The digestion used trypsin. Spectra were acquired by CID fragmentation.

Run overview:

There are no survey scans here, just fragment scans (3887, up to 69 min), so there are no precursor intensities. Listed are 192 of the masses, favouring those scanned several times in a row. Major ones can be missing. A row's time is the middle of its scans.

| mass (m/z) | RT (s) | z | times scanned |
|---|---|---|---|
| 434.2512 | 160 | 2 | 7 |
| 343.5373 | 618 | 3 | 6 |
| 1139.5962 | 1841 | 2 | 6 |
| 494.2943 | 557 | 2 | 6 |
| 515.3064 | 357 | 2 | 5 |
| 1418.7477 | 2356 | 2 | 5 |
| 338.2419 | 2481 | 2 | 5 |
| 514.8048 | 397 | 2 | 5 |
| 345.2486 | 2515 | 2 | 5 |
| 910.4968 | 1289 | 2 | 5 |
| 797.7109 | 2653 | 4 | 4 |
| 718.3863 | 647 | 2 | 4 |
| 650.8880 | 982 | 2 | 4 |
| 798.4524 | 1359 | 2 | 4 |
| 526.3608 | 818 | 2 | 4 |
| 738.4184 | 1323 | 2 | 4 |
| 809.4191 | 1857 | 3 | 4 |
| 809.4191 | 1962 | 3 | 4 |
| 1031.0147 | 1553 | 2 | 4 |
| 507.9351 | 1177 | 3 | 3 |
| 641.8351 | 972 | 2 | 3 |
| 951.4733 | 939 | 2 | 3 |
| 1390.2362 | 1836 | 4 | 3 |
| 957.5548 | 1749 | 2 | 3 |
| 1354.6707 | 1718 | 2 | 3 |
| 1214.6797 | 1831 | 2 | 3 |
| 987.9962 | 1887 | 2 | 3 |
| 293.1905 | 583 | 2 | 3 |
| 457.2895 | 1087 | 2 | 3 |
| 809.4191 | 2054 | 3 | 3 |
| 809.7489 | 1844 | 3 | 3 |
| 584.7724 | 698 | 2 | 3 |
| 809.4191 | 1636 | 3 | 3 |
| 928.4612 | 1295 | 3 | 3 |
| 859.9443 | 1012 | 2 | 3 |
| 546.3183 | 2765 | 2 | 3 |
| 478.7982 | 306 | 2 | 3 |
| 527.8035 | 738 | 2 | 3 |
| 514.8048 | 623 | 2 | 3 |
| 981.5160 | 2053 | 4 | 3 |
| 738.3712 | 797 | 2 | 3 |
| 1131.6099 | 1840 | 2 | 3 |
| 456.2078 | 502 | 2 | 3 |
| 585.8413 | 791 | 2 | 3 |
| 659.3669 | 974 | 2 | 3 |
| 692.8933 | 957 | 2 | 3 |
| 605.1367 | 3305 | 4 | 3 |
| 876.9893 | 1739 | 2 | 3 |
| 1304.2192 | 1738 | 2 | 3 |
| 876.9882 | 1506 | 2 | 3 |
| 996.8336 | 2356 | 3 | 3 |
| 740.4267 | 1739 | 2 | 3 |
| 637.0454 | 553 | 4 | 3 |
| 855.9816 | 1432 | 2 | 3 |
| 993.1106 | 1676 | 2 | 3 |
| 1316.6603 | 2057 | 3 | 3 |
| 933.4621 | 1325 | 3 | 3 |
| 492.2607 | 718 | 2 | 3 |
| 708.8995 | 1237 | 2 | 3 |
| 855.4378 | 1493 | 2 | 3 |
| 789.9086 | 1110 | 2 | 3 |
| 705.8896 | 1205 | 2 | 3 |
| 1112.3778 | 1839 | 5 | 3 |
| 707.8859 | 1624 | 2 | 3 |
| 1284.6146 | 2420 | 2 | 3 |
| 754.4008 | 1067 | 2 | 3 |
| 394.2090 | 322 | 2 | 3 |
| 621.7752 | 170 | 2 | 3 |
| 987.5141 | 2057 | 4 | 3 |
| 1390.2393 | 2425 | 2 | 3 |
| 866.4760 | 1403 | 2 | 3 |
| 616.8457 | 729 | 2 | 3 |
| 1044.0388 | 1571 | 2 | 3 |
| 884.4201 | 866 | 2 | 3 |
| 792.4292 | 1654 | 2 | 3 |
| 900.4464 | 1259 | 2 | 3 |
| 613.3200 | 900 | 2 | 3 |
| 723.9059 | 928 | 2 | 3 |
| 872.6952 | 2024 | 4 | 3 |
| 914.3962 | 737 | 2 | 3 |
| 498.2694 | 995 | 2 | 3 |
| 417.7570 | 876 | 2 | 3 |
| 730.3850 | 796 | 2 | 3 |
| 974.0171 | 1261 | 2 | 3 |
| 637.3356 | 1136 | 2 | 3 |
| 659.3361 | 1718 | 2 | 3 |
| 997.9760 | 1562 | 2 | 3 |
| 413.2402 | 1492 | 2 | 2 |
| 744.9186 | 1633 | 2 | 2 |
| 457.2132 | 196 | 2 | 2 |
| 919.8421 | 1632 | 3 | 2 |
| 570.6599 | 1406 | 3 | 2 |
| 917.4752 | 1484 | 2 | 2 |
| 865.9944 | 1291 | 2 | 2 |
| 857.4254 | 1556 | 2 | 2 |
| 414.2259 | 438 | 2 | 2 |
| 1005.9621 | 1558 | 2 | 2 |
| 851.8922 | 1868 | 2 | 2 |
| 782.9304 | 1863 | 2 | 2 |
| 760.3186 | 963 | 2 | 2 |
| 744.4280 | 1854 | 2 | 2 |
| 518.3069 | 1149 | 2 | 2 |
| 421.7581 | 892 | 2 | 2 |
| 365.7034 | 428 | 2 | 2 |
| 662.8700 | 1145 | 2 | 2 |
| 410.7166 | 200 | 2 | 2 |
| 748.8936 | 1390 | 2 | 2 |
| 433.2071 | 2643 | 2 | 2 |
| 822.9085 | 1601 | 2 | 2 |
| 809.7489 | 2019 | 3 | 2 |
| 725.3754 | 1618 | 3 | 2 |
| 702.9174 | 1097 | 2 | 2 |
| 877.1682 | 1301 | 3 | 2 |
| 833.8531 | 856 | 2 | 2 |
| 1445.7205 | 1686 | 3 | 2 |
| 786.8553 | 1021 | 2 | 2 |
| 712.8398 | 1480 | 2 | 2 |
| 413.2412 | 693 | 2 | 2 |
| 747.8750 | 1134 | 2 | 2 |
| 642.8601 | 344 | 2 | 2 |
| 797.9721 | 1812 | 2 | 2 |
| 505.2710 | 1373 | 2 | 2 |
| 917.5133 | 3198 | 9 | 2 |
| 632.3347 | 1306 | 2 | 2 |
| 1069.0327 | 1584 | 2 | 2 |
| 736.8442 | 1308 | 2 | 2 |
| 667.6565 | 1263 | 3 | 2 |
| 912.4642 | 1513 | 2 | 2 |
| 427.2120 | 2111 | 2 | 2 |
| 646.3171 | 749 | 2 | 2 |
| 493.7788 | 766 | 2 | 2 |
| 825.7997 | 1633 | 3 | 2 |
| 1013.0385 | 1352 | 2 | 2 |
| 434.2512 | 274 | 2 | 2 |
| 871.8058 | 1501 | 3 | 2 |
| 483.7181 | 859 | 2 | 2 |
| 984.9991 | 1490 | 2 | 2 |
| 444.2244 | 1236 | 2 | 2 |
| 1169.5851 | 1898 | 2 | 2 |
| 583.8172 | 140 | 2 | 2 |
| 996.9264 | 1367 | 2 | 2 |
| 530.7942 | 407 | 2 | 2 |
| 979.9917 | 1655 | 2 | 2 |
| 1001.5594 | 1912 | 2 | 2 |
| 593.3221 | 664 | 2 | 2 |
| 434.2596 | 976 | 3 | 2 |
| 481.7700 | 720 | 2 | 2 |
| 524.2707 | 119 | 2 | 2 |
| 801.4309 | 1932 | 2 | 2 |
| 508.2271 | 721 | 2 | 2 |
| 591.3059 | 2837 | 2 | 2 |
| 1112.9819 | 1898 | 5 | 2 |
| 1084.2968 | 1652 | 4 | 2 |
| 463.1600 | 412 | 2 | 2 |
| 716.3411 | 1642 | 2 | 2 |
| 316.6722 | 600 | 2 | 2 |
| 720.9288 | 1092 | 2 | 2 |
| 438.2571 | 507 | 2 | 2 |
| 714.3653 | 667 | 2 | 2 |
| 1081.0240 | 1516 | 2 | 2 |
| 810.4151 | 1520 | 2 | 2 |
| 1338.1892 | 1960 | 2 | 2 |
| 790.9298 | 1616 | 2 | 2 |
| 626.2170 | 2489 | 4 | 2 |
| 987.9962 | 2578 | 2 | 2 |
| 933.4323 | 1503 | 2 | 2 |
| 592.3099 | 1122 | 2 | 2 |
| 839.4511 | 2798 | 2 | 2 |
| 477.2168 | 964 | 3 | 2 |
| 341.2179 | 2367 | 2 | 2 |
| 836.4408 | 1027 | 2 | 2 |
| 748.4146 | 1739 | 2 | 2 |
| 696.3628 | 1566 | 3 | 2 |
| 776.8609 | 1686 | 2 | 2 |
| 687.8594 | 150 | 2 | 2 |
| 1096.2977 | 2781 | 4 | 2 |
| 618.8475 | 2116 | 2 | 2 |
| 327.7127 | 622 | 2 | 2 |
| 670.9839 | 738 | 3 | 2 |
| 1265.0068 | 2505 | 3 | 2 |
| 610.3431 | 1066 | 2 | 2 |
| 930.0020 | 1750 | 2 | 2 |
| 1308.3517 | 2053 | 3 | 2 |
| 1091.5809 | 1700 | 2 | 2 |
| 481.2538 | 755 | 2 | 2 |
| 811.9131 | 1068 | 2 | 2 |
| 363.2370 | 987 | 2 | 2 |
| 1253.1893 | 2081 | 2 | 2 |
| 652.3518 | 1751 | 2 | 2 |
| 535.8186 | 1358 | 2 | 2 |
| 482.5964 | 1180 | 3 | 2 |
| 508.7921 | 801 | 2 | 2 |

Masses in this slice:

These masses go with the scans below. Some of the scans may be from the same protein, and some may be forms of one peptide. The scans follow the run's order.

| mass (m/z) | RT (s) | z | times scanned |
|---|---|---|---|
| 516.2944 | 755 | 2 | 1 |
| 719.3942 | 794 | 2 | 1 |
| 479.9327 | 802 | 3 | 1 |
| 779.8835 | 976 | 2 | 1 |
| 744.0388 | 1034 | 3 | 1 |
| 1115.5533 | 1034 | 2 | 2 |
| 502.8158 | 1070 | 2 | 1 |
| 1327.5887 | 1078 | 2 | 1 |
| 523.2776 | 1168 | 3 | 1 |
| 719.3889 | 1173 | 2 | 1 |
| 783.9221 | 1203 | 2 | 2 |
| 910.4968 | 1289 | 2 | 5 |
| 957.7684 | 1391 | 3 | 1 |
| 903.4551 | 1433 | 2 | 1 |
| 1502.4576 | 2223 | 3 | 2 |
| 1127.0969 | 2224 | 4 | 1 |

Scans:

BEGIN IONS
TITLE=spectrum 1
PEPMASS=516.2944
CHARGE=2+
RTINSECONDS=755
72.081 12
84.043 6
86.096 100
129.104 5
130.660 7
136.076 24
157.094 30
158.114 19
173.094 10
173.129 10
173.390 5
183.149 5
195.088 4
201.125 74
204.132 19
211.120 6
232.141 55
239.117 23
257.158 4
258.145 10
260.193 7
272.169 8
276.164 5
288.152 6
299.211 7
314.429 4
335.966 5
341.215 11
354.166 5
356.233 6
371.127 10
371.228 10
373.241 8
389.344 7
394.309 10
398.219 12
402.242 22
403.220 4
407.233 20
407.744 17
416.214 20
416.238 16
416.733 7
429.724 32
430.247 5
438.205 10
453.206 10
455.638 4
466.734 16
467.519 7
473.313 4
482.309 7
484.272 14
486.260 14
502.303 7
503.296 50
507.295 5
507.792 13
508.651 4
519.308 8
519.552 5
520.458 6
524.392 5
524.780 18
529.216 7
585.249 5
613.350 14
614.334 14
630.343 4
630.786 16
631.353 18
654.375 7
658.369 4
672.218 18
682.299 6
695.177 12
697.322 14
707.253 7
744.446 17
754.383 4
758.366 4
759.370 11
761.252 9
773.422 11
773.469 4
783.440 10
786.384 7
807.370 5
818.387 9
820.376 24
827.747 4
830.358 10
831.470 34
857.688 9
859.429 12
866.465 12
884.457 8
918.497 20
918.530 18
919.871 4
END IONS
Ranked matches:
#1 ISSLQTGIGR 99%
Marked peaks: y2 = 232.141, y4 = 402.242, y5 = 503.296, y6 = 631.353, y7 = 744.446, y8 = 831.470, y8++ = 416.238, y9 = 918.497, b2 = 201.125, b3 = 288.152, b6 = 630.343, y5-NH3 = 486.260, y6-H2O = 613.350, y6-NH3 = 614.334, y8-H2O++ = 407.233, a2 = 173.129, parent-H2O++ = 507.295, parent-NH3++ = 507.792, SSLQ internal = 416.214, immonium Q-NH3 = 84.043, immonium L/I = 86.096

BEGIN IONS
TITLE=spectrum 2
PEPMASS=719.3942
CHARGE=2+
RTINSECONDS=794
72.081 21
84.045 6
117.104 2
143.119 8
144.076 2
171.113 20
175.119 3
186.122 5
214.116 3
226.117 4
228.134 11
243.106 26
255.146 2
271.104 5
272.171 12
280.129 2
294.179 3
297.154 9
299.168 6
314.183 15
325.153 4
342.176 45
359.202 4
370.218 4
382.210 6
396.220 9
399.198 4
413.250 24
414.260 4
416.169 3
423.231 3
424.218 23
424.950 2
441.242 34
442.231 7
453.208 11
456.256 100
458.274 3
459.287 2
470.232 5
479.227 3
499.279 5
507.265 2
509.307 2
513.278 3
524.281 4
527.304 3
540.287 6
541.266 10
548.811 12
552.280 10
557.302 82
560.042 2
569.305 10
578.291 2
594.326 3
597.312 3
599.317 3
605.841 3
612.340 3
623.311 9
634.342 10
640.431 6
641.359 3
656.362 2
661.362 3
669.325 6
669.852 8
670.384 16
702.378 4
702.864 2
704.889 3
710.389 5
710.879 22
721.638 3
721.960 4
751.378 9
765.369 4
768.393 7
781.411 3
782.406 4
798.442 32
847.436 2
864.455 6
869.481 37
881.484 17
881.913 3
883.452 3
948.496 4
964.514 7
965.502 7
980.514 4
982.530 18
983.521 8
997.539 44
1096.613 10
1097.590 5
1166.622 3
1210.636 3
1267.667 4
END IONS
Ranked matches:
#1 VAGNVQAQITPSPR 99%
Marked peaks: y1 = 175.119, y2 = 272.171, y3 = 359.202, y4 = 456.256, y5 = 557.302, y6 = 670.384, y7 = 798.442, y8 = 869.481, y9 = 997.539, y9++ = 499.279, y10 = 1096.613, y10++ = 548.811, y11 = 1210.636, y11++ = 605.841, y12 = 1267.667, y12++ = 634.342, y13++ = 669.852, b2 = 171.113, b3 = 228.134, b4 = 342.176, b5 = 441.242, b6 = 569.305, b8 = 768.393, b9 = 881.484, b10 = 982.530, b12 = 1166.622, y2-NH3 = 255.146, y5-NH3 = 540.287, y7-NH3 = 781.411, y9-NH3 = 980.514, y11-NH3++ = 597.312, b4-NH3 = 325.153, b5-H2O = 423.231, b5-NH3 = 424.218, b6-NH3 = 552.280, b7-NH3 = 623.311, b8-NH3 = 751.378, b9-NH3 = 864.455, b10-H2O = 964.514, b10-NH3 = 965.502, a2 = 143.119, a4 = 314.183, a5 = 413.250, parent-H2O++ = 710.389, parent-NH3++ = 710.879, NV-CO internal = 186.122, NV internal = 214.116, AGN internal = 243.106, VQA internal = 299.168, GNVQ internal = 399.198, immonium V = 72.081, immonium Q-NH3 = 84.045

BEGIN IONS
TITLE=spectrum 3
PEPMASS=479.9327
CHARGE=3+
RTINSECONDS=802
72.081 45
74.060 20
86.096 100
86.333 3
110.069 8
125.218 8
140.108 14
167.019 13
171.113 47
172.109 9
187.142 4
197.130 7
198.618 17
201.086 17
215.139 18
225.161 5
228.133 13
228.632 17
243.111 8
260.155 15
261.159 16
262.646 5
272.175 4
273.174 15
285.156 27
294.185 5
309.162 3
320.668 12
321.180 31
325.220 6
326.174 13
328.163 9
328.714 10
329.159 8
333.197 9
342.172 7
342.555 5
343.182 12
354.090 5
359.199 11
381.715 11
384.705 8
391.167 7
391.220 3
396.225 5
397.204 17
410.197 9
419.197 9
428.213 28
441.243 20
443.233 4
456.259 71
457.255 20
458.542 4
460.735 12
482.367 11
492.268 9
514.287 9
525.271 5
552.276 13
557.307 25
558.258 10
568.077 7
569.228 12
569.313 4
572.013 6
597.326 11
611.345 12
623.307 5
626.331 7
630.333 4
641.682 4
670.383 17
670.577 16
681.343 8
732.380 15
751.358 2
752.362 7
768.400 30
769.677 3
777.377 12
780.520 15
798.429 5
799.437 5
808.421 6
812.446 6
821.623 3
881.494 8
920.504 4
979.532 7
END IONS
The same neutral mass as scan 2, in a different charge state and at about the same time. Recurring here: that scan's b6, b8, b9, y2, y3, y4, y5 and y6.
Ranked matches:
#1 VAGNVQAQITPSPR 99%
Marked peaks: y2 = 272.175, y3 = 359.199, y4 = 456.259, y4++ = 228.632, y5 = 557.307, y6 = 670.383, b2 = 171.113, b3 = 228.133, b4 = 342.172, b5 = 441.243, b6 = 569.313, b8 = 768.400, b9 = 881.494, y7-NH3++ = 391.220, y9-H2O = 979.532, y11-NH3++ = 597.326, b6-NH3 = 552.276, b7-NH3 = 623.307, AGN internal = 243.111, QAQ internal = 328.163, immonium V = 72.081, immonium T = 74.060, immonium L/I = 86.096

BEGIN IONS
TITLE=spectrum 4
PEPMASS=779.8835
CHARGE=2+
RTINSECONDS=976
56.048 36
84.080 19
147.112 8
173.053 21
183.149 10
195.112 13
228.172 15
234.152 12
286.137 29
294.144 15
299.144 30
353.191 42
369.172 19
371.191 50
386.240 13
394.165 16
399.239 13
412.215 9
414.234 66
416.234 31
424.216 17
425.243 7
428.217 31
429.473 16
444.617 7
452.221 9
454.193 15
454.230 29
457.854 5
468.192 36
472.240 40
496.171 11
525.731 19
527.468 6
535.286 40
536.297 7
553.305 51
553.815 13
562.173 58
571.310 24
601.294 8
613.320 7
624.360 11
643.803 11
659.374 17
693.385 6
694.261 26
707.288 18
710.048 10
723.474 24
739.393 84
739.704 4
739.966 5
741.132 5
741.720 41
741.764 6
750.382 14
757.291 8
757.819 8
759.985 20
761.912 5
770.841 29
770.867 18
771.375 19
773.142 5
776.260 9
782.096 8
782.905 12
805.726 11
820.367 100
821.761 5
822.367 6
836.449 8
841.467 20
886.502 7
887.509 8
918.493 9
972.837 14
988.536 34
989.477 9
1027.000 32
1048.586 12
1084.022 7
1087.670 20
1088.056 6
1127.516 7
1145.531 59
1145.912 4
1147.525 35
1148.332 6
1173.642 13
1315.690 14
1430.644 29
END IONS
Ranked matches:
#1 KGEVPIDPPTGMCSK 99%
Protein: Beta-defensin (DEFB126, F7BFE6)
Marked peaks: y1 = 147.112, y4 = 468.192, y8 = 820.367, y11 = 1145.531, b4 = 414.234, b7 = 739.393, b8 = 836.449, y11-H2O = 1127.516, a4 = 386.240, parent-NH3++ = 771.375, GEV internal = 286.137, immonium K-NH3 = 84.080

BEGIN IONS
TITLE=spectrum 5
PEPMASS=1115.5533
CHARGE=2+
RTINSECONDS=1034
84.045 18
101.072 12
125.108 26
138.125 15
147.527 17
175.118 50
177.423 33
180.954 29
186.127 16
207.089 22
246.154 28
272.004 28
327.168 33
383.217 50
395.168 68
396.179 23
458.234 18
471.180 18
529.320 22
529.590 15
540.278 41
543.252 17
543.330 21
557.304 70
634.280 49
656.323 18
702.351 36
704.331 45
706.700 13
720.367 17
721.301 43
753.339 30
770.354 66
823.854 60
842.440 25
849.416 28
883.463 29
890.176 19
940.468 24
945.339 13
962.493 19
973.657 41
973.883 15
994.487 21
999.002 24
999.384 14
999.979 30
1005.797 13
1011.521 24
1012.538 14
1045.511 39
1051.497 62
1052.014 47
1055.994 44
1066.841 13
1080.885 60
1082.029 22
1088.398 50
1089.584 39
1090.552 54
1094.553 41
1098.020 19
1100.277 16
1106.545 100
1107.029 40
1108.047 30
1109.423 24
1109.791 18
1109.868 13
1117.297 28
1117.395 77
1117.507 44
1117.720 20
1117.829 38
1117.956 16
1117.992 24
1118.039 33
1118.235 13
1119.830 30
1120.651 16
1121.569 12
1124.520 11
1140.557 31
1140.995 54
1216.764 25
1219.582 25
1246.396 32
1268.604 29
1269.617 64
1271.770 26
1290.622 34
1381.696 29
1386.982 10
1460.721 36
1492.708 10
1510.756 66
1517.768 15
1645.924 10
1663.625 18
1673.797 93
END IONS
Ranked matches:
#1 KSQNVYELQEAGIGGIC[Carbamidomethyl]HAR 99%
Marked peaks: y1 = 175.118, y2 = 246.154, y3 = 383.217, y4 = 543.252, y5 = 656.323, y8 = 883.463, y9 = 940.468, y10 = 1011.521, y11 = 1140.557, y12 = 1268.604, y13 = 1381.696, y14 = 1510.756, y15 = 1673.797, y19++ = 1051.497, b4 = 458.234, b5 = 557.304, b6 = 720.367, b7 = 849.416, b8 = 962.493, b9 = 1090.552, b10 = 1219.582, b11 = 1290.622, b13 = 1460.721, b14 = 1517.768, y7-NH3 = 753.339, y10-NH3 = 994.487, y14-H2O = 1492.708, y18-H2O++ = 999.002, b3-NH3 = 327.168, b5-NH3 = 540.278, b6-H2O = 702.351, parent-H2O++ = 1106.545, parent-NH3++ = 1107.029, immonium E-H2O = 84.045

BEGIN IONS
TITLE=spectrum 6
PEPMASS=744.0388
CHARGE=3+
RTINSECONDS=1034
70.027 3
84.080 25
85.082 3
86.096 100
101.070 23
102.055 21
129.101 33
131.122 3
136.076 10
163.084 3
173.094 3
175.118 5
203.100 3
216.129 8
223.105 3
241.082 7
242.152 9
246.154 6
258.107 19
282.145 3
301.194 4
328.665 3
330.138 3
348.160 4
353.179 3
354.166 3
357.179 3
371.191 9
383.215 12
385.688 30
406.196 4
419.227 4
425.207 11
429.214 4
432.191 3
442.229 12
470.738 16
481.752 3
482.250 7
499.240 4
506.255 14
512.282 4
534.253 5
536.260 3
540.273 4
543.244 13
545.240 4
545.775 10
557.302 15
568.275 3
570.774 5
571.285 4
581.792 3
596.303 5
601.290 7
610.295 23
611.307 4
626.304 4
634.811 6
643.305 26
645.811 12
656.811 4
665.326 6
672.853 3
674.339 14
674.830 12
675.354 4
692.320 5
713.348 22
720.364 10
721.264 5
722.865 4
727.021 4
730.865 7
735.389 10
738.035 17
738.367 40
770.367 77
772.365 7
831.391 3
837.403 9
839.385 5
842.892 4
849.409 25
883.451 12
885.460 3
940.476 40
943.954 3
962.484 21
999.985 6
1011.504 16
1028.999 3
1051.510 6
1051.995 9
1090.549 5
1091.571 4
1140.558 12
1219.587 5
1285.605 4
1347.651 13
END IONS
Same neutral mass as scan 5, in a different charge state and at about the same time. Shared peaks include that scan's y2, y3, y4, y8, y9, y10, y11 and y19++.
Ranked matches:
#1 KSQNVYELQEAGIGGIC[Carbamidomethyl]HAR 99%
Marked peaks: y1 = 175.118, y2 = 246.154, y3 = 383.215, y4 = 543.244, y5++ = 328.665, y6 = 713.348, y6++ = 357.179, y7 = 770.367, y7++ = 385.688, y8 = 883.451, y8++ = 442.229, y9 = 940.476, y9++ = 470.738, y10 = 1011.504, y10++ = 506.255, y11 = 1140.558, y11++ = 570.774, y12++ = 634.811, y15++ = 837.403, y17++ = 943.954, y19++ = 1051.510, b2 = 216.129, b5 = 557.302, b6 = 720.364, b7 = 849.409, b7++ = 425.207, b8 = 962.484, b8++ = 481.752, b9 = 1090.549, b9++ = 545.775, b10 = 1219.587, b10++ = 610.295, b11++ = 645.811, b12 = 1347.651, b12++ = 674.339, b13++ = 730.865, y12-NH3++ = 626.304, b5-NH3 = 540.273, b7-H2O = 831.391, b10-H2O++ = 601.290, b12-H2O++ = 665.326, parent-H2O+++ = 738.035, parent-NH3+++ = 738.367, QE internal = 258.107, SQN internal = 330.138, ELQ-H2O internal = 353.179, ELQ internal = 371.191, YEL internal = 406.196, YELQ internal = 534.253, immonium K-NH3 = 84.080, immonium L/I = 86.096, immonium Q = 101.070, immonium E = 102.055, immonium Y = 136.076

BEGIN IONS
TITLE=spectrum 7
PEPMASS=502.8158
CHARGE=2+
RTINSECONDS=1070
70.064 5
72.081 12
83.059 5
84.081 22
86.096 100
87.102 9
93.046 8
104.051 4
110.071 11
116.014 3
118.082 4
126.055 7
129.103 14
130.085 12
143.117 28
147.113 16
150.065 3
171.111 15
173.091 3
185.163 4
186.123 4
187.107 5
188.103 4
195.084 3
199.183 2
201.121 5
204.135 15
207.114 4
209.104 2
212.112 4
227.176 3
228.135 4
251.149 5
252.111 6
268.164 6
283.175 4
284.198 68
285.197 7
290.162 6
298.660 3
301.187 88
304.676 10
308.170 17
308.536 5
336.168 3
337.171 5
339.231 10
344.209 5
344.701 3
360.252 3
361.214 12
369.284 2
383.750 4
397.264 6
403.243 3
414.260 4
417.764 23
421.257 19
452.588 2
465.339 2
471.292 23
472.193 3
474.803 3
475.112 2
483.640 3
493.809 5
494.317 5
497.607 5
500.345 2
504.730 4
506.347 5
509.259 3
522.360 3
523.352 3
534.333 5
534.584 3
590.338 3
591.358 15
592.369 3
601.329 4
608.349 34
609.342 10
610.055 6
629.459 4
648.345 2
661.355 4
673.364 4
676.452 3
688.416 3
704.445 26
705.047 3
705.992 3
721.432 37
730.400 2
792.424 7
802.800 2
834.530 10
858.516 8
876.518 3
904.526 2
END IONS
Ranked matches:
#1 GLILHGLPGK 99%
Marked peaks: y1 = 147.113, y2 = 204.135, y3 = 301.187, y5 = 471.292, y6 = 608.349, y6++ = 304.676, y7 = 721.432, y8 = 834.530, y8++ = 417.764, b2 = 171.111, b3 = 284.198, b5 = 534.333, b6 = 591.358, b7 = 704.445, b9 = 858.516, y1-H2O = 129.103, y1-NH3 = 130.085, y2-H2O = 186.123, y2-NH3 = 187.107, y3-H2O = 283.175, a2 = 143.117, a5 = 506.347, a7 = 676.452, parent-H2O++ = 493.809, LI internal = 227.176, LH internal = 251.149, GLP internal = 268.164, LHG internal = 308.170, ILHG internal = 421.257, immonium P = 70.064, immonium K-NH3 = 84.081, immonium L/I = 86.096, immonium H = 110.071

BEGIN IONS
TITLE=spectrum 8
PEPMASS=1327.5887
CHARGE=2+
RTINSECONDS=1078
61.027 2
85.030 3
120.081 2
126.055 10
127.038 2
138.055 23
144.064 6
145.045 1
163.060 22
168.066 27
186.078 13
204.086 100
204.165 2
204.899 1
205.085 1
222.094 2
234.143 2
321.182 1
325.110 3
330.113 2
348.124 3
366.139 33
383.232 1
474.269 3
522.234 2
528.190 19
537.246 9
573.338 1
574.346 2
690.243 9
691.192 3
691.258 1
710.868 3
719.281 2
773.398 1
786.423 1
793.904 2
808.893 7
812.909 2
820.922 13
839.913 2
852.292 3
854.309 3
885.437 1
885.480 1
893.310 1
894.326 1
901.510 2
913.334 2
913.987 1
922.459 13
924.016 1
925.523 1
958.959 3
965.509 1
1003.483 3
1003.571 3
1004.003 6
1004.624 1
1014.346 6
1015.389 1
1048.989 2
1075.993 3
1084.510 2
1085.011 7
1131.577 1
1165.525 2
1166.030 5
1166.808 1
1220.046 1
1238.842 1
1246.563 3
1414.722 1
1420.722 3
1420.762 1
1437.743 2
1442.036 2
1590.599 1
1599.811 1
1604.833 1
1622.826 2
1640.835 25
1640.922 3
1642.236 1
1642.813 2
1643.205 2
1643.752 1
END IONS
Ranked matches:
#1 VQVFVTN[Glycan:HexNAc2Hex5]LTDSSK 90%
Marked peaks: y2 = 234.143, y3 = 321.182, y5 = 537.246, b4 = 474.269, b5 = 573.338, b8 = 901.510, oxonium HexNAc fragment = 138.055, oxonium HexNAc fragment = 144.064, oxonium HexNAc-2H2O = 168.066, oxonium HexNAc-H2O = 186.078, oxonium HexNAc = 204.086, oxonium HexHexNAc = 366.139, oxonium Hex2HexNAc = 528.190, Y1++ = 820.922, Y2++ = 922.459, Y3++ = 1003.483, Y4++ = 1084.510, Y5++ = 1165.525, Y0 = 1437.743, Y1 = 1640.835, immonium F = 120.081, Y5++ isotope = 1166.030

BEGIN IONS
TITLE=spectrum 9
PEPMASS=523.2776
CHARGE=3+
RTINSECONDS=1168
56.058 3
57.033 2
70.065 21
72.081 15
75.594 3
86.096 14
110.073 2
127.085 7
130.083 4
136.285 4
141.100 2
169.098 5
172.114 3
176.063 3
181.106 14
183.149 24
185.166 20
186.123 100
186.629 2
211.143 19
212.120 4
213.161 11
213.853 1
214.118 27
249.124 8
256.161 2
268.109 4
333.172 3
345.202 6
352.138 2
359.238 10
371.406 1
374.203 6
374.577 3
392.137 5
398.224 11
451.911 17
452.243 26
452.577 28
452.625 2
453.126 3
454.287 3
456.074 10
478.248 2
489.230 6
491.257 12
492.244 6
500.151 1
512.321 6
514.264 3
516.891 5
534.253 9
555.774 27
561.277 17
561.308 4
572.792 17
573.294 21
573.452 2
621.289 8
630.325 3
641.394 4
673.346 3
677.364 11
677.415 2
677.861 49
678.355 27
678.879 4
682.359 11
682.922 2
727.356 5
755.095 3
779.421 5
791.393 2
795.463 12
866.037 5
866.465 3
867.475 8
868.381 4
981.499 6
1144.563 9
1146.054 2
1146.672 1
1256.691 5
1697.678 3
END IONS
Ranked matches:
#1 NVPLYN[Deamidated]AIGEHALR 70%
Marked peaks: y3 = 359.238, y6 = 682.359, y7++ = 398.224, y9 = 981.499, y9++ = 491.257, y10 = 1144.563, y10++ = 572.792, y12++ = 677.861, y12+++ = 452.243, b2 = 214.118, y6-NH3++ = 333.172, a2 = 186.123, PLY internal = 374.203, PLYN[Deamidated] internal = 489.230, immonium P = 70.065, immonium V = 72.081, immonium L/I = 86.096, immonium H = 110.073, y12+++ isotope = 452.577, y10++ isotope = 573.294

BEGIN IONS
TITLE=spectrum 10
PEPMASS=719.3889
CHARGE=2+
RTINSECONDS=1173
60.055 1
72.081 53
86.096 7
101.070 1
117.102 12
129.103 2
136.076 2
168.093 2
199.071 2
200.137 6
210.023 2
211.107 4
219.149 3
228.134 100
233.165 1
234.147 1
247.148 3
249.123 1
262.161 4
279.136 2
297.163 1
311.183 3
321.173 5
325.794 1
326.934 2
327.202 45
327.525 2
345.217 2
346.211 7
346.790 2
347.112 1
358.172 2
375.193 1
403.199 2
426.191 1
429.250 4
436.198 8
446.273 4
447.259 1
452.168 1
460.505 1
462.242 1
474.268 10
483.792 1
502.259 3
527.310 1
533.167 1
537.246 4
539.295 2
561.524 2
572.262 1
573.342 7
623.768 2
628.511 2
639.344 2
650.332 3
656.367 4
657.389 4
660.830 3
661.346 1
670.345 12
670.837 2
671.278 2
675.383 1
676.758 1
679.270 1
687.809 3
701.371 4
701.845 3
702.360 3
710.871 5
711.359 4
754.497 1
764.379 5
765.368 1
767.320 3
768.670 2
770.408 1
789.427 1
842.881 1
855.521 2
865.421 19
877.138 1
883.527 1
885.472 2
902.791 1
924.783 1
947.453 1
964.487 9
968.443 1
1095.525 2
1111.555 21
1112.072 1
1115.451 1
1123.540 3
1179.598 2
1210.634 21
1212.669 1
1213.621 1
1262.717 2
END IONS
Ranked matches:
#1 VQVFVTNLTDSSK 90%
Marked peaks: y2 = 234.147, y3 = 321.173, y4 = 436.198, y5 = 537.246, y6 = 650.332, y7 = 764.379, y8 = 865.421, y9 = 964.487, y10 = 1111.555, y11 = 1210.634, b2 = 228.134, b3 = 327.202, b4 = 474.268, b5 = 573.342, y1-H2O = 129.103, y9-NH3 = 947.453, y12-H2O++ = 660.830, y12-NH3++ = 661.346, b2-NH3 = 211.107, b6-H2O = 656.367, b7-H2O = 770.408, a2 = 200.137, a4 = 446.273, parent-NH3++ = 710.871, VFV internal = 346.211, VFVT internal = 447.259, immonium V = 72.081, immonium L/I = 86.096, immonium Q = 101.070

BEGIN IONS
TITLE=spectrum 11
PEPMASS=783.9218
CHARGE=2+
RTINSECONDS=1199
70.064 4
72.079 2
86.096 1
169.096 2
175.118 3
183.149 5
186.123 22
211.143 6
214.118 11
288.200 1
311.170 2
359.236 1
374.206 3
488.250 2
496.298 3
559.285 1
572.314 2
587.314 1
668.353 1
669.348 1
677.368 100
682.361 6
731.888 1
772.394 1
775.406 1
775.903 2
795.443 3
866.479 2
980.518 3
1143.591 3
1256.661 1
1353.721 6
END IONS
Ranked matches:
#1 NVPLYNAIGEHALR 99%
Marked peaks: y1 = 175.118, y2 = 288.200, y3 = 359.236, y4 = 496.298, y6 = 682.361, y7 = 795.443, y8 = 866.479, y9 = 980.518, y10 = 1143.591, y11 = 1256.661, y12 = 1353.721, y12++ = 677.368, b2 = 214.118, b3 = 311.170, b5 = 587.314, b7 = 772.394, y12-H2O++ = 668.353, a2 = 186.123, parent-NH3++ = 775.406, PL-CO internal = 183.149, PL internal = 211.143, PLY internal = 374.206, PLYN internal = 488.250, PLYNA internal = 559.285, immonium P = 70.064, immonium V = 72.079, immonium L/I = 86.096, parent-NH3++ isotope = 775.903

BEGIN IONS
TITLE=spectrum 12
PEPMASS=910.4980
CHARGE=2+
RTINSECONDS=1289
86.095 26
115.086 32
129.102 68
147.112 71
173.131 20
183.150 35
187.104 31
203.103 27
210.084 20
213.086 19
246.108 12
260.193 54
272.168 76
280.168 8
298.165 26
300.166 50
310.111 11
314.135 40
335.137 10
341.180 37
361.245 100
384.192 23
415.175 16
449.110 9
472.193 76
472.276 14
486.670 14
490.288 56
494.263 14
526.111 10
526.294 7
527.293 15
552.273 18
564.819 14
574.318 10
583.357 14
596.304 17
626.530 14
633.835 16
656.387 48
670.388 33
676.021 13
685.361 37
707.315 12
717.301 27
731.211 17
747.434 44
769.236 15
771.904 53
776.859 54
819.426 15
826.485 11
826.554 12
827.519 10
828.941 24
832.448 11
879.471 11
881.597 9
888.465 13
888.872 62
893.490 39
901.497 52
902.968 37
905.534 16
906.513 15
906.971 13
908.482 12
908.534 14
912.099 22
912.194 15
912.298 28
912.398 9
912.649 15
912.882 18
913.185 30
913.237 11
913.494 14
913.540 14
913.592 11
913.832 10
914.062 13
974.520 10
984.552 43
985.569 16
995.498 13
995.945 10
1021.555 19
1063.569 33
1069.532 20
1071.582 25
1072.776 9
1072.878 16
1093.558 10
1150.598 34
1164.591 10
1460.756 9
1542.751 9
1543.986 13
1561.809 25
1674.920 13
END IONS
Ranked matches:
#1 RWLLSAVSASGTTETLK 99%
Marked peaks: y1 = 147.112, y2 = 260.193, y3 = 361.245, y4 = 490.288, y11 = 1093.558, y12 = 1164.591, y16++ = 832.448, b5 = 656.387, b7 = 826.485, b8 = 913.540, b9 = 984.552, b10 = 1071.582, b11++ = 564.819, y1-H2O = 129.102, y4-H2O = 472.276, y5-NH3 = 574.318, y8-NH3 = 819.426, y15-NH3 = 1460.756, b10-H2O++ = 527.293, b15-H2O++ = 771.904, b16-NH3++ = 828.941, parent-H2O++ = 901.497, SAS internal = 246.108, immonium L/I = 86.095

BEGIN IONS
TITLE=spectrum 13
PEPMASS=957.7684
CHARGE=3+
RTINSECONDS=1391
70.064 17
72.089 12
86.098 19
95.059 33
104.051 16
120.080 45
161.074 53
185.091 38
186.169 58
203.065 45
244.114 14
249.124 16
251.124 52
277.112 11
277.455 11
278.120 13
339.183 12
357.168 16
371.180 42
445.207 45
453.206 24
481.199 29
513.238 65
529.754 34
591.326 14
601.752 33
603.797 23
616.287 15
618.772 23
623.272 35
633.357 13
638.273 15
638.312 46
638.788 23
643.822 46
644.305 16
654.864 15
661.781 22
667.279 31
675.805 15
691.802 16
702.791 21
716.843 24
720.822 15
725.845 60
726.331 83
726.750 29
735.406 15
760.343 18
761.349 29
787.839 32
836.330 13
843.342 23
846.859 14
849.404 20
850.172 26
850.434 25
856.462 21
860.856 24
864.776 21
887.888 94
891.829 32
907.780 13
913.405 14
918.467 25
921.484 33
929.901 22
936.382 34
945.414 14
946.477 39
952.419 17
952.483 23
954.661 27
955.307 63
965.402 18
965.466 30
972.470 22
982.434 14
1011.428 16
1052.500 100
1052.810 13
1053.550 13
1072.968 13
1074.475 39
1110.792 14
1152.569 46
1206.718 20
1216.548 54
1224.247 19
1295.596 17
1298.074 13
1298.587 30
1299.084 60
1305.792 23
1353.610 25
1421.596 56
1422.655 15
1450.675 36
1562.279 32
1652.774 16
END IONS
Ranked matches:
#1 FEYSN[Deamidated]GHVGNLMAPDSVSDDGLNIYR 75%
#2 FEYSNGHVGN[Deamidated]LMAPDSVSDDGLNIYR 15%
The doubt is over which residue is modified.
Marked peaks (top candidate): y6 = 735.406, y7 = 850.434, y8 = 965.466, y9 = 1052.500, y12 = 1353.610, y13 = 1450.675, y13++ = 725.845, y14++ = 761.349, y15 = 1652.774, y23++ = 1216.548, y24++ = 1298.074, b2 = 277.112, b7 = 836.330, b12++ = 675.805, b13 = 1421.596, b16++ = 860.856, b19++ = 1011.428, y13-H2O++ = 716.843, b11-NH3++ = 601.752, b12-NH3++ = 667.279, b13-NH3++ = 702.791, b18-NH3++ = 945.414, a2 = 249.124, immonium P = 70.064, immonium L/I = 86.098, immonium M = 104.051, immonium F = 120.080, y24++ isotope = 1298.587, y24++ 2nd isotope = 1299.084

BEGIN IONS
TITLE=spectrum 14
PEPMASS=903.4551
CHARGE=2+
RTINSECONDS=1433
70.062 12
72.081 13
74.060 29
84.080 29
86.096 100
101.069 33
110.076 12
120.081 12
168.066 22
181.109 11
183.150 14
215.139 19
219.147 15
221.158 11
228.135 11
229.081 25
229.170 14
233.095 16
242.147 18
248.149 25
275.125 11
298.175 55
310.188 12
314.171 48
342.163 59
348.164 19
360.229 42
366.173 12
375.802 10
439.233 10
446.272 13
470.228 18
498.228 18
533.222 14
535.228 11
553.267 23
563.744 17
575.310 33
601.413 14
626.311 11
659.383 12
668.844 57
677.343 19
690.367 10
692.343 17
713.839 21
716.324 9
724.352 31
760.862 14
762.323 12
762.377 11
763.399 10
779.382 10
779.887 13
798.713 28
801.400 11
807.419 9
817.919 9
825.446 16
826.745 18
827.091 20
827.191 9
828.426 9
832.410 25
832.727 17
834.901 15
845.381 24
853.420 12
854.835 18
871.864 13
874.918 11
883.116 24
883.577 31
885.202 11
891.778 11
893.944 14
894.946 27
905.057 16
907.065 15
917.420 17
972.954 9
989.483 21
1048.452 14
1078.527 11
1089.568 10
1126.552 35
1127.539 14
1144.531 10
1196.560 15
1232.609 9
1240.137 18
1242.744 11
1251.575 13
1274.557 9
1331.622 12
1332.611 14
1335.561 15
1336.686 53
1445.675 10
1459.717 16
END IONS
Ranked matches:
#1 [Formyl]-EALQPIHDLADEAISR 40%
Marked peaks: y4 = 446.272, y5 = 575.310, y9 = 989.483, y10 = 1126.552, y12 = 1336.686, y12++ = 668.844, b2 = 229.081, b3 = 342.163, b4 = 470.228, y13-NH3++ = 724.352, a3 = 314.171, parent-NH3++ = 894.946, IHD internal = 366.173, immonium L/I = 86.096, immonium Q = 101.069

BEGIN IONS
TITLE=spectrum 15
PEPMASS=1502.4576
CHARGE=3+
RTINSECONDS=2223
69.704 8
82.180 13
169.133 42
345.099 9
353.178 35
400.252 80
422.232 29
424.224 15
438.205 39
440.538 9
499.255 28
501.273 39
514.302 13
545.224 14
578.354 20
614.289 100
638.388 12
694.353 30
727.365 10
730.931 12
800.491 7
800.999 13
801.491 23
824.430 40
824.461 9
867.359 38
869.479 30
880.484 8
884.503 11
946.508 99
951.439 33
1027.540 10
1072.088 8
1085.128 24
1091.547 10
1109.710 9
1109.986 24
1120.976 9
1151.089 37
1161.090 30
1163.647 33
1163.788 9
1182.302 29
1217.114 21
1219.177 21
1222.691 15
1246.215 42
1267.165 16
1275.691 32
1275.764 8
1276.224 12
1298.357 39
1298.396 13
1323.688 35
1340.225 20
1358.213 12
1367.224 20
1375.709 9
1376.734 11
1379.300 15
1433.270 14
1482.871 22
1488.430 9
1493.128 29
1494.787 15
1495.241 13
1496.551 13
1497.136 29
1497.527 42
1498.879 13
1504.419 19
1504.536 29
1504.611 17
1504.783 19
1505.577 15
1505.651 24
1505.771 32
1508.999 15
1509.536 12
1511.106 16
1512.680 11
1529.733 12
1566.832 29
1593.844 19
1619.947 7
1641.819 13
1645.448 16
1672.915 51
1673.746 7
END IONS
Ranked matches:
#1 IRNDDLNYIQTLLTVSLTLHLLQADEHTLPIAADLMTSSR 90%
Marked peaks: y6 = 694.353, y9 = 951.439, y13 = 1375.709, y15 = 1641.819, y20++ = 1091.547, y23++ = 1267.165, y24++ = 1323.688, y25++ = 1367.224, b4 = 499.255, b5 = 614.289, b6 = 727.365, b21++ = 1219.177, b29++ = 1672.915, y14-H2O = 1494.787, y21-H2O++ = 1151.089, y25-H2O++ = 1358.213

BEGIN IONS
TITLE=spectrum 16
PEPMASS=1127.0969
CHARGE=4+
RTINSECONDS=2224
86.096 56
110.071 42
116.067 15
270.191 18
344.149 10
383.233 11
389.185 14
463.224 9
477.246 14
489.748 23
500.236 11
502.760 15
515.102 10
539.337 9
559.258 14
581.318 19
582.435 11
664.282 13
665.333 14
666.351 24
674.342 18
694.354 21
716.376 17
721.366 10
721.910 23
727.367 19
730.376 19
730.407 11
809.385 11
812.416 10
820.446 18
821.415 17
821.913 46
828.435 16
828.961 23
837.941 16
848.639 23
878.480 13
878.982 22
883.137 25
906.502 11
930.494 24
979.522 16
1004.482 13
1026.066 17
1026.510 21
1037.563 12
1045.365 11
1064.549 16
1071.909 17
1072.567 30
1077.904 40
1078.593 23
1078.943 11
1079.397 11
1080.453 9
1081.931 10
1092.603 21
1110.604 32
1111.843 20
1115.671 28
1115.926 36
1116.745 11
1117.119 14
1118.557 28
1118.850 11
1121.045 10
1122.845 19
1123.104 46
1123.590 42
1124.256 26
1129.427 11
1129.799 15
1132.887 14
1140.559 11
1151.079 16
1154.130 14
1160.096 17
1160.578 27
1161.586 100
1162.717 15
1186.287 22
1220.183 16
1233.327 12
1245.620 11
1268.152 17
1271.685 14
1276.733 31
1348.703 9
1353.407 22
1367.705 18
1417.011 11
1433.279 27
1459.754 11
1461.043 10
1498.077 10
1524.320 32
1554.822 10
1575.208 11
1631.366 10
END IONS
Ranked matches:
#1 IRNDDLNYIQTLLTVSLTLHLLQADEHTLPIAADLMTSSR 90%
Marked peaks: y6 = 694.354, y7 = 809.385, y10 = 1064.549, y11 = 1161.586, y15++ = 821.415, y21++ = 1160.096, b2 = 270.191, b6 = 727.367, b8 = 1004.482, b10 = 1245.620, b12 = 1459.754, b12++ = 730.376, b16++ = 930.494, b18++ = 1037.563, b28+++ = 1077.904, y15-H2O++ = 812.416, y19-NH3++ = 1026.510, y21-H2O++ = 1151.079, b11-NH3++ = 665.333, b12-H2O++ = 721.366, b13-H2O = 1554.822, b14-H2O++ = 828.435, b20-NH3++ = 1154.130, parent-NH3++++ = 1122.845, immonium L/I = 86.096, immonium H = 110.071, parent-NH3++++ isotope = 1123.104

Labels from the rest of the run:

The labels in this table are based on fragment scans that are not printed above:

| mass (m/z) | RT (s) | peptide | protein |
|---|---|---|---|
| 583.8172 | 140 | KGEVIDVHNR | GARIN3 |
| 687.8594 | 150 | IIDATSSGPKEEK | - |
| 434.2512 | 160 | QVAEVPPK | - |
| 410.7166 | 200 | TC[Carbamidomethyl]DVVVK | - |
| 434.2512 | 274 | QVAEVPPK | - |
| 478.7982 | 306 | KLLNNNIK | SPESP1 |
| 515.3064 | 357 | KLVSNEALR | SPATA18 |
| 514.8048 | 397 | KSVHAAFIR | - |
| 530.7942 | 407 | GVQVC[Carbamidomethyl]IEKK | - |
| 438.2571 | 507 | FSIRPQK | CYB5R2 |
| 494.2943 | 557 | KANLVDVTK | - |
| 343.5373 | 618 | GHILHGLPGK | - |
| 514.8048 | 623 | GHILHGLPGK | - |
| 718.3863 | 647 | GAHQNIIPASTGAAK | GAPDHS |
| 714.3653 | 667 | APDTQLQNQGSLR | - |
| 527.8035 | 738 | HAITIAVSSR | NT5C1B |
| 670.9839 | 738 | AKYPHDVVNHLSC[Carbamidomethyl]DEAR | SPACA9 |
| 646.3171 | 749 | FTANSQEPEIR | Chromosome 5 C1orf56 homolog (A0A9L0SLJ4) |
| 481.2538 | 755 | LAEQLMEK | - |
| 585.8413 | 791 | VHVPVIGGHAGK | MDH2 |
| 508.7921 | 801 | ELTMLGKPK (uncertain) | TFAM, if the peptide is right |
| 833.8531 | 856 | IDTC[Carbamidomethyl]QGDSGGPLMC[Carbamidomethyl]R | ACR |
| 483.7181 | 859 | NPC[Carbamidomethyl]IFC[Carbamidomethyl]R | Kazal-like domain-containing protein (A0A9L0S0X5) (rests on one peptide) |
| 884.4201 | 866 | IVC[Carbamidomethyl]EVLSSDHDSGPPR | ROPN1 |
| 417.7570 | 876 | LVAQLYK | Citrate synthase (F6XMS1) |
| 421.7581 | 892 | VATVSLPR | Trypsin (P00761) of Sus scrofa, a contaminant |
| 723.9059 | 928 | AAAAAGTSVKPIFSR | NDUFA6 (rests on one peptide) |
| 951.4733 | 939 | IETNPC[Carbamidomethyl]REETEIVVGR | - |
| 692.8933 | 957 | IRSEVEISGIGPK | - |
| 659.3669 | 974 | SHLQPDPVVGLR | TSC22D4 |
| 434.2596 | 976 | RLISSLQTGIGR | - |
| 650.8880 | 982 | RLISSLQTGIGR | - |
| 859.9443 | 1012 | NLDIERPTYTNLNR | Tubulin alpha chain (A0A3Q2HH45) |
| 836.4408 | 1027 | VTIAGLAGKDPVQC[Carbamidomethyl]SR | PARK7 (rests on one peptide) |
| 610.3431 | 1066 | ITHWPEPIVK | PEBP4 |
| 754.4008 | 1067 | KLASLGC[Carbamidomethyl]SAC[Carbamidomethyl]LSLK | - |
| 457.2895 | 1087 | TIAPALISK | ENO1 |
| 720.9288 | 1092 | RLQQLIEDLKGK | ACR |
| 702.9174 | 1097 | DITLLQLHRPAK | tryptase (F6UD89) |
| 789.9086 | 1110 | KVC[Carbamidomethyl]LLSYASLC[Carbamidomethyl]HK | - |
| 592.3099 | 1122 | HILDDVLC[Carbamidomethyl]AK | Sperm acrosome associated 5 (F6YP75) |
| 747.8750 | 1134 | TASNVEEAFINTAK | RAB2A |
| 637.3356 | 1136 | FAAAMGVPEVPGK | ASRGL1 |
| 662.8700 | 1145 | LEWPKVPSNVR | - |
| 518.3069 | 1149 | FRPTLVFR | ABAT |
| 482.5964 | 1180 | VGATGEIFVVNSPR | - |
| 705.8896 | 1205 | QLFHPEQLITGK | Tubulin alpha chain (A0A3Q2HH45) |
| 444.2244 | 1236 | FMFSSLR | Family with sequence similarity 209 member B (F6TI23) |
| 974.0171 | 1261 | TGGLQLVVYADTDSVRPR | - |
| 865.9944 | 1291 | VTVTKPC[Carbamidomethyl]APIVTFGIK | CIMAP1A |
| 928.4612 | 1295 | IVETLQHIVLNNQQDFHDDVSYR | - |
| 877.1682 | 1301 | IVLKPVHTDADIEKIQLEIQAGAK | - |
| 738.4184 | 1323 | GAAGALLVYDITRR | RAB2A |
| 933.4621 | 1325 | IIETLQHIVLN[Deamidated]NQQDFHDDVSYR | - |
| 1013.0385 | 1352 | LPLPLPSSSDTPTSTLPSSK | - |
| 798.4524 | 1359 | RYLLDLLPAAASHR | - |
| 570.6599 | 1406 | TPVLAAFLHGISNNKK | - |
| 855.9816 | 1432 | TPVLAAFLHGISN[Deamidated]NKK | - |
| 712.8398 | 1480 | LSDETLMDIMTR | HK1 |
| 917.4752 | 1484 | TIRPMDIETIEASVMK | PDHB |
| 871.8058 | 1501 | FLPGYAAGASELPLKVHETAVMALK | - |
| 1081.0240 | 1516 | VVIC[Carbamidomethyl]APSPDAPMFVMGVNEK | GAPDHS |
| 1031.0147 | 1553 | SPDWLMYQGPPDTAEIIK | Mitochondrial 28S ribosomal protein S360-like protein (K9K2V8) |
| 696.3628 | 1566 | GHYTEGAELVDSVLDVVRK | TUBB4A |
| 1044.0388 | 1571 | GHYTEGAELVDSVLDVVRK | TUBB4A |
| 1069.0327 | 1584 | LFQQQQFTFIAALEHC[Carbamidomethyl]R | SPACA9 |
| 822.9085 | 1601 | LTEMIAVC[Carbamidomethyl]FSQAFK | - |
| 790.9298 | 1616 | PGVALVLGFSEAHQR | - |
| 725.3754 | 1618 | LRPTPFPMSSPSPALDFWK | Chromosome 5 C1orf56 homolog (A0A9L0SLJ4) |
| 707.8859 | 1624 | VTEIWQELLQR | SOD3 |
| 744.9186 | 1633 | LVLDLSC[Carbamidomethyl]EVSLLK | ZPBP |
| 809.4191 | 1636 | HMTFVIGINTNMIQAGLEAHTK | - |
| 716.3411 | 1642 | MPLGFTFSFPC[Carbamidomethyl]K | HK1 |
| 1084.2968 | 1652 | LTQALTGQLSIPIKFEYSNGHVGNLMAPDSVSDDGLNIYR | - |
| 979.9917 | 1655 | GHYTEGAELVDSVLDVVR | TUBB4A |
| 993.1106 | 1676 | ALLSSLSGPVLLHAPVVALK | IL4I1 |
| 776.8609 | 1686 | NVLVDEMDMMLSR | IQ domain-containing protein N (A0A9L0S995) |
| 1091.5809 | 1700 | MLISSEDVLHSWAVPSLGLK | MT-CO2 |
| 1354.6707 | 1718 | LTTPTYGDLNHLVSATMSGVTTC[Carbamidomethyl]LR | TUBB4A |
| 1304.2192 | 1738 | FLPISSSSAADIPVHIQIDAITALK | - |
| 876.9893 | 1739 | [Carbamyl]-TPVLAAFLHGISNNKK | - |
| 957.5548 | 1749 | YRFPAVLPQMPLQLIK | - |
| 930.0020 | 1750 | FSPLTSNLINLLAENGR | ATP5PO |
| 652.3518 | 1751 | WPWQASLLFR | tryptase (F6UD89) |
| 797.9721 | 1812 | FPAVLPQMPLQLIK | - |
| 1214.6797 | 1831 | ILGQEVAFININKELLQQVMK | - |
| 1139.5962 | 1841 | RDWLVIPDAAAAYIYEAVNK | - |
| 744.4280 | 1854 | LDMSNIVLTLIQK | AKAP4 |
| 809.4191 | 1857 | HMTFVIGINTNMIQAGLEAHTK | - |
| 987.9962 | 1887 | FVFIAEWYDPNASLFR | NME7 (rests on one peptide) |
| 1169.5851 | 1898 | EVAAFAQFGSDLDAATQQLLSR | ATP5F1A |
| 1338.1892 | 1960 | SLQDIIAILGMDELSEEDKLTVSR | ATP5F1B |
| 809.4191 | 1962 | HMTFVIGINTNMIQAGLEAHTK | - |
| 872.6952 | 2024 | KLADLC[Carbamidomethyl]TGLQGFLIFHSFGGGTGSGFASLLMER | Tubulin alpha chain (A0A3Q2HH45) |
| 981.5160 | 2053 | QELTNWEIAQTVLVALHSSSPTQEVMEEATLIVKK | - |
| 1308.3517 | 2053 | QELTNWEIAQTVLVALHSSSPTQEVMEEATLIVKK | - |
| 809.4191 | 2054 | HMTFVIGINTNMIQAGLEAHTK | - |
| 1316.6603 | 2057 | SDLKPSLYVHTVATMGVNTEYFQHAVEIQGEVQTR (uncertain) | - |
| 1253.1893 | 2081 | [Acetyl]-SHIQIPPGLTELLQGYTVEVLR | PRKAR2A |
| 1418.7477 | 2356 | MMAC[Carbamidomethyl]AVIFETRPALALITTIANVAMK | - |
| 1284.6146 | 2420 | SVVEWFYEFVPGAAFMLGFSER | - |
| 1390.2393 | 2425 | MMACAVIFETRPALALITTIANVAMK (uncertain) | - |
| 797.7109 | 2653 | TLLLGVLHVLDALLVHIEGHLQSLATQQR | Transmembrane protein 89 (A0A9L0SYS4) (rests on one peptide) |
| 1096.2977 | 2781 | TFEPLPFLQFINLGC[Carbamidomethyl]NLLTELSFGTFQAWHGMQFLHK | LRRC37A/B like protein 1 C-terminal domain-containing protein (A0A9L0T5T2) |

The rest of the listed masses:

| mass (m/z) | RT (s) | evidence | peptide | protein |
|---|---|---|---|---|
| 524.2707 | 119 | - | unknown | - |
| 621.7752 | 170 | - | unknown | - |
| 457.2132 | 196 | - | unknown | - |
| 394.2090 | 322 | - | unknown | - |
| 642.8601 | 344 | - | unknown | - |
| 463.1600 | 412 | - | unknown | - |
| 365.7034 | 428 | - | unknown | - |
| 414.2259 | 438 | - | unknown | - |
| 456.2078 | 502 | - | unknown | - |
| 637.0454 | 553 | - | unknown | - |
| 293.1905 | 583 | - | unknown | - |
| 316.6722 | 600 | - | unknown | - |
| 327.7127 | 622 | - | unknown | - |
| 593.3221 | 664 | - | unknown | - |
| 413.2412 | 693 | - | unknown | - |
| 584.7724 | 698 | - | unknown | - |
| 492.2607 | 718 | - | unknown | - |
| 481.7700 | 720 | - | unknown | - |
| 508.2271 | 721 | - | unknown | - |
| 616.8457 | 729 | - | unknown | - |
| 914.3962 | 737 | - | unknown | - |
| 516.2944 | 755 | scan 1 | ISSLQTGIGR | - |
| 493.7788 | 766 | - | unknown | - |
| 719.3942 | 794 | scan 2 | VAGNVQAQITPSPR | - |
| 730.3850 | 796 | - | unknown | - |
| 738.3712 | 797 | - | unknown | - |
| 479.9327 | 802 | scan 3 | VAGNVQAQITPSPR | - |
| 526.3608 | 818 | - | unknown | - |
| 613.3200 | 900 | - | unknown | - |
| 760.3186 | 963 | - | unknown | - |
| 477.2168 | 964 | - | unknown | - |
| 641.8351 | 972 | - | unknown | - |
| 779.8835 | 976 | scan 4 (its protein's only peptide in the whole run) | KGEVPIDPPTGMCSK | DEFB126 (rests on one peptide) |
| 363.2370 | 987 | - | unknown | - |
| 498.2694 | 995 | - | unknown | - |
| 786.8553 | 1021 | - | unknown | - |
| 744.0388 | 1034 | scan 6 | KSQNVYELQEAGIGGIC[Carbamidomethyl]HAR | - |
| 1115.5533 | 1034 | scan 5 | KSQNVYELQEAGIGGIC[Carbamidomethyl]HAR | - |
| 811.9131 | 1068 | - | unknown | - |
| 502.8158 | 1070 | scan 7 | GLILHGLPGK | - |
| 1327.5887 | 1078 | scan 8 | VQVFVTN[Glycan:HexNAc2Hex5]LTDSSK | - |
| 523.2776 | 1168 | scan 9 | NVPLYN[Deamidated]AIGEHALR (uncertain) | - |
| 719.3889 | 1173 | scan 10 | VQVFVTNLTDSSK | - |
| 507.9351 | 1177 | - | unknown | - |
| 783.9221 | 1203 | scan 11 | NVPLYNAIGEHALR | - |
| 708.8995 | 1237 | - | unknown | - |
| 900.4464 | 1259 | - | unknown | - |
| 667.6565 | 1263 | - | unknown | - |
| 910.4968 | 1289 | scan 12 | RWLLSAVSASGTTETLK | - |
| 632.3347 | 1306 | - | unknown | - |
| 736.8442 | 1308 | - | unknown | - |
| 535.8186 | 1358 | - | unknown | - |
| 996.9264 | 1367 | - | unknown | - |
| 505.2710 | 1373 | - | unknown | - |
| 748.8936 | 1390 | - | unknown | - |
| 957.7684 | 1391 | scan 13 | FEYSN[Deamidated]GHVGNLMAPDSVSDDGLNIYR (site uncertain) | - |
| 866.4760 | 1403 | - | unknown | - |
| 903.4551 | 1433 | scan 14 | [Formyl]-EALQPIHDLADEAISR (only a guess) | - |
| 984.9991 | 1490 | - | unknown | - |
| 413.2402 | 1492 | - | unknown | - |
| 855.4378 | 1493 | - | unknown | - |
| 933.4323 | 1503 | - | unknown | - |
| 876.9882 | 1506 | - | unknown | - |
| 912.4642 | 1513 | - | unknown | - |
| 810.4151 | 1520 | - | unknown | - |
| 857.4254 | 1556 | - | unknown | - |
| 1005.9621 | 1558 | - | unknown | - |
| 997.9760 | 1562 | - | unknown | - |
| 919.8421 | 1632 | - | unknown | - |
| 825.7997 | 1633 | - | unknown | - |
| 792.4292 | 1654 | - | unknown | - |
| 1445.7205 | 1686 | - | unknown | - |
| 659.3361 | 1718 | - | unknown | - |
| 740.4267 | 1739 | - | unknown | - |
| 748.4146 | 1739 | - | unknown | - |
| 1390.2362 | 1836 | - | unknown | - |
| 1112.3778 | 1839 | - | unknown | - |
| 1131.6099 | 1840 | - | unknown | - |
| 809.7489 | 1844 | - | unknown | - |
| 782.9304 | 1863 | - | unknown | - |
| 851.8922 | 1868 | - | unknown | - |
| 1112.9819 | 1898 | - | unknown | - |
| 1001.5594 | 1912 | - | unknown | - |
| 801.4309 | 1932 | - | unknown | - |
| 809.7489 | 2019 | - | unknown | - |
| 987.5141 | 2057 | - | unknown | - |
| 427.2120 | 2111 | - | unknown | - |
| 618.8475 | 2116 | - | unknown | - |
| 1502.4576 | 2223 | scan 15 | IRNDDLNYIQTLLTVSLTLHLLQADEHTLPIAADLMTSSR | - |
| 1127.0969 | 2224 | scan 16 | IRNDDLNYIQTLLTVSLTLHLLQADEHTLPIAADLMTSSR | - |
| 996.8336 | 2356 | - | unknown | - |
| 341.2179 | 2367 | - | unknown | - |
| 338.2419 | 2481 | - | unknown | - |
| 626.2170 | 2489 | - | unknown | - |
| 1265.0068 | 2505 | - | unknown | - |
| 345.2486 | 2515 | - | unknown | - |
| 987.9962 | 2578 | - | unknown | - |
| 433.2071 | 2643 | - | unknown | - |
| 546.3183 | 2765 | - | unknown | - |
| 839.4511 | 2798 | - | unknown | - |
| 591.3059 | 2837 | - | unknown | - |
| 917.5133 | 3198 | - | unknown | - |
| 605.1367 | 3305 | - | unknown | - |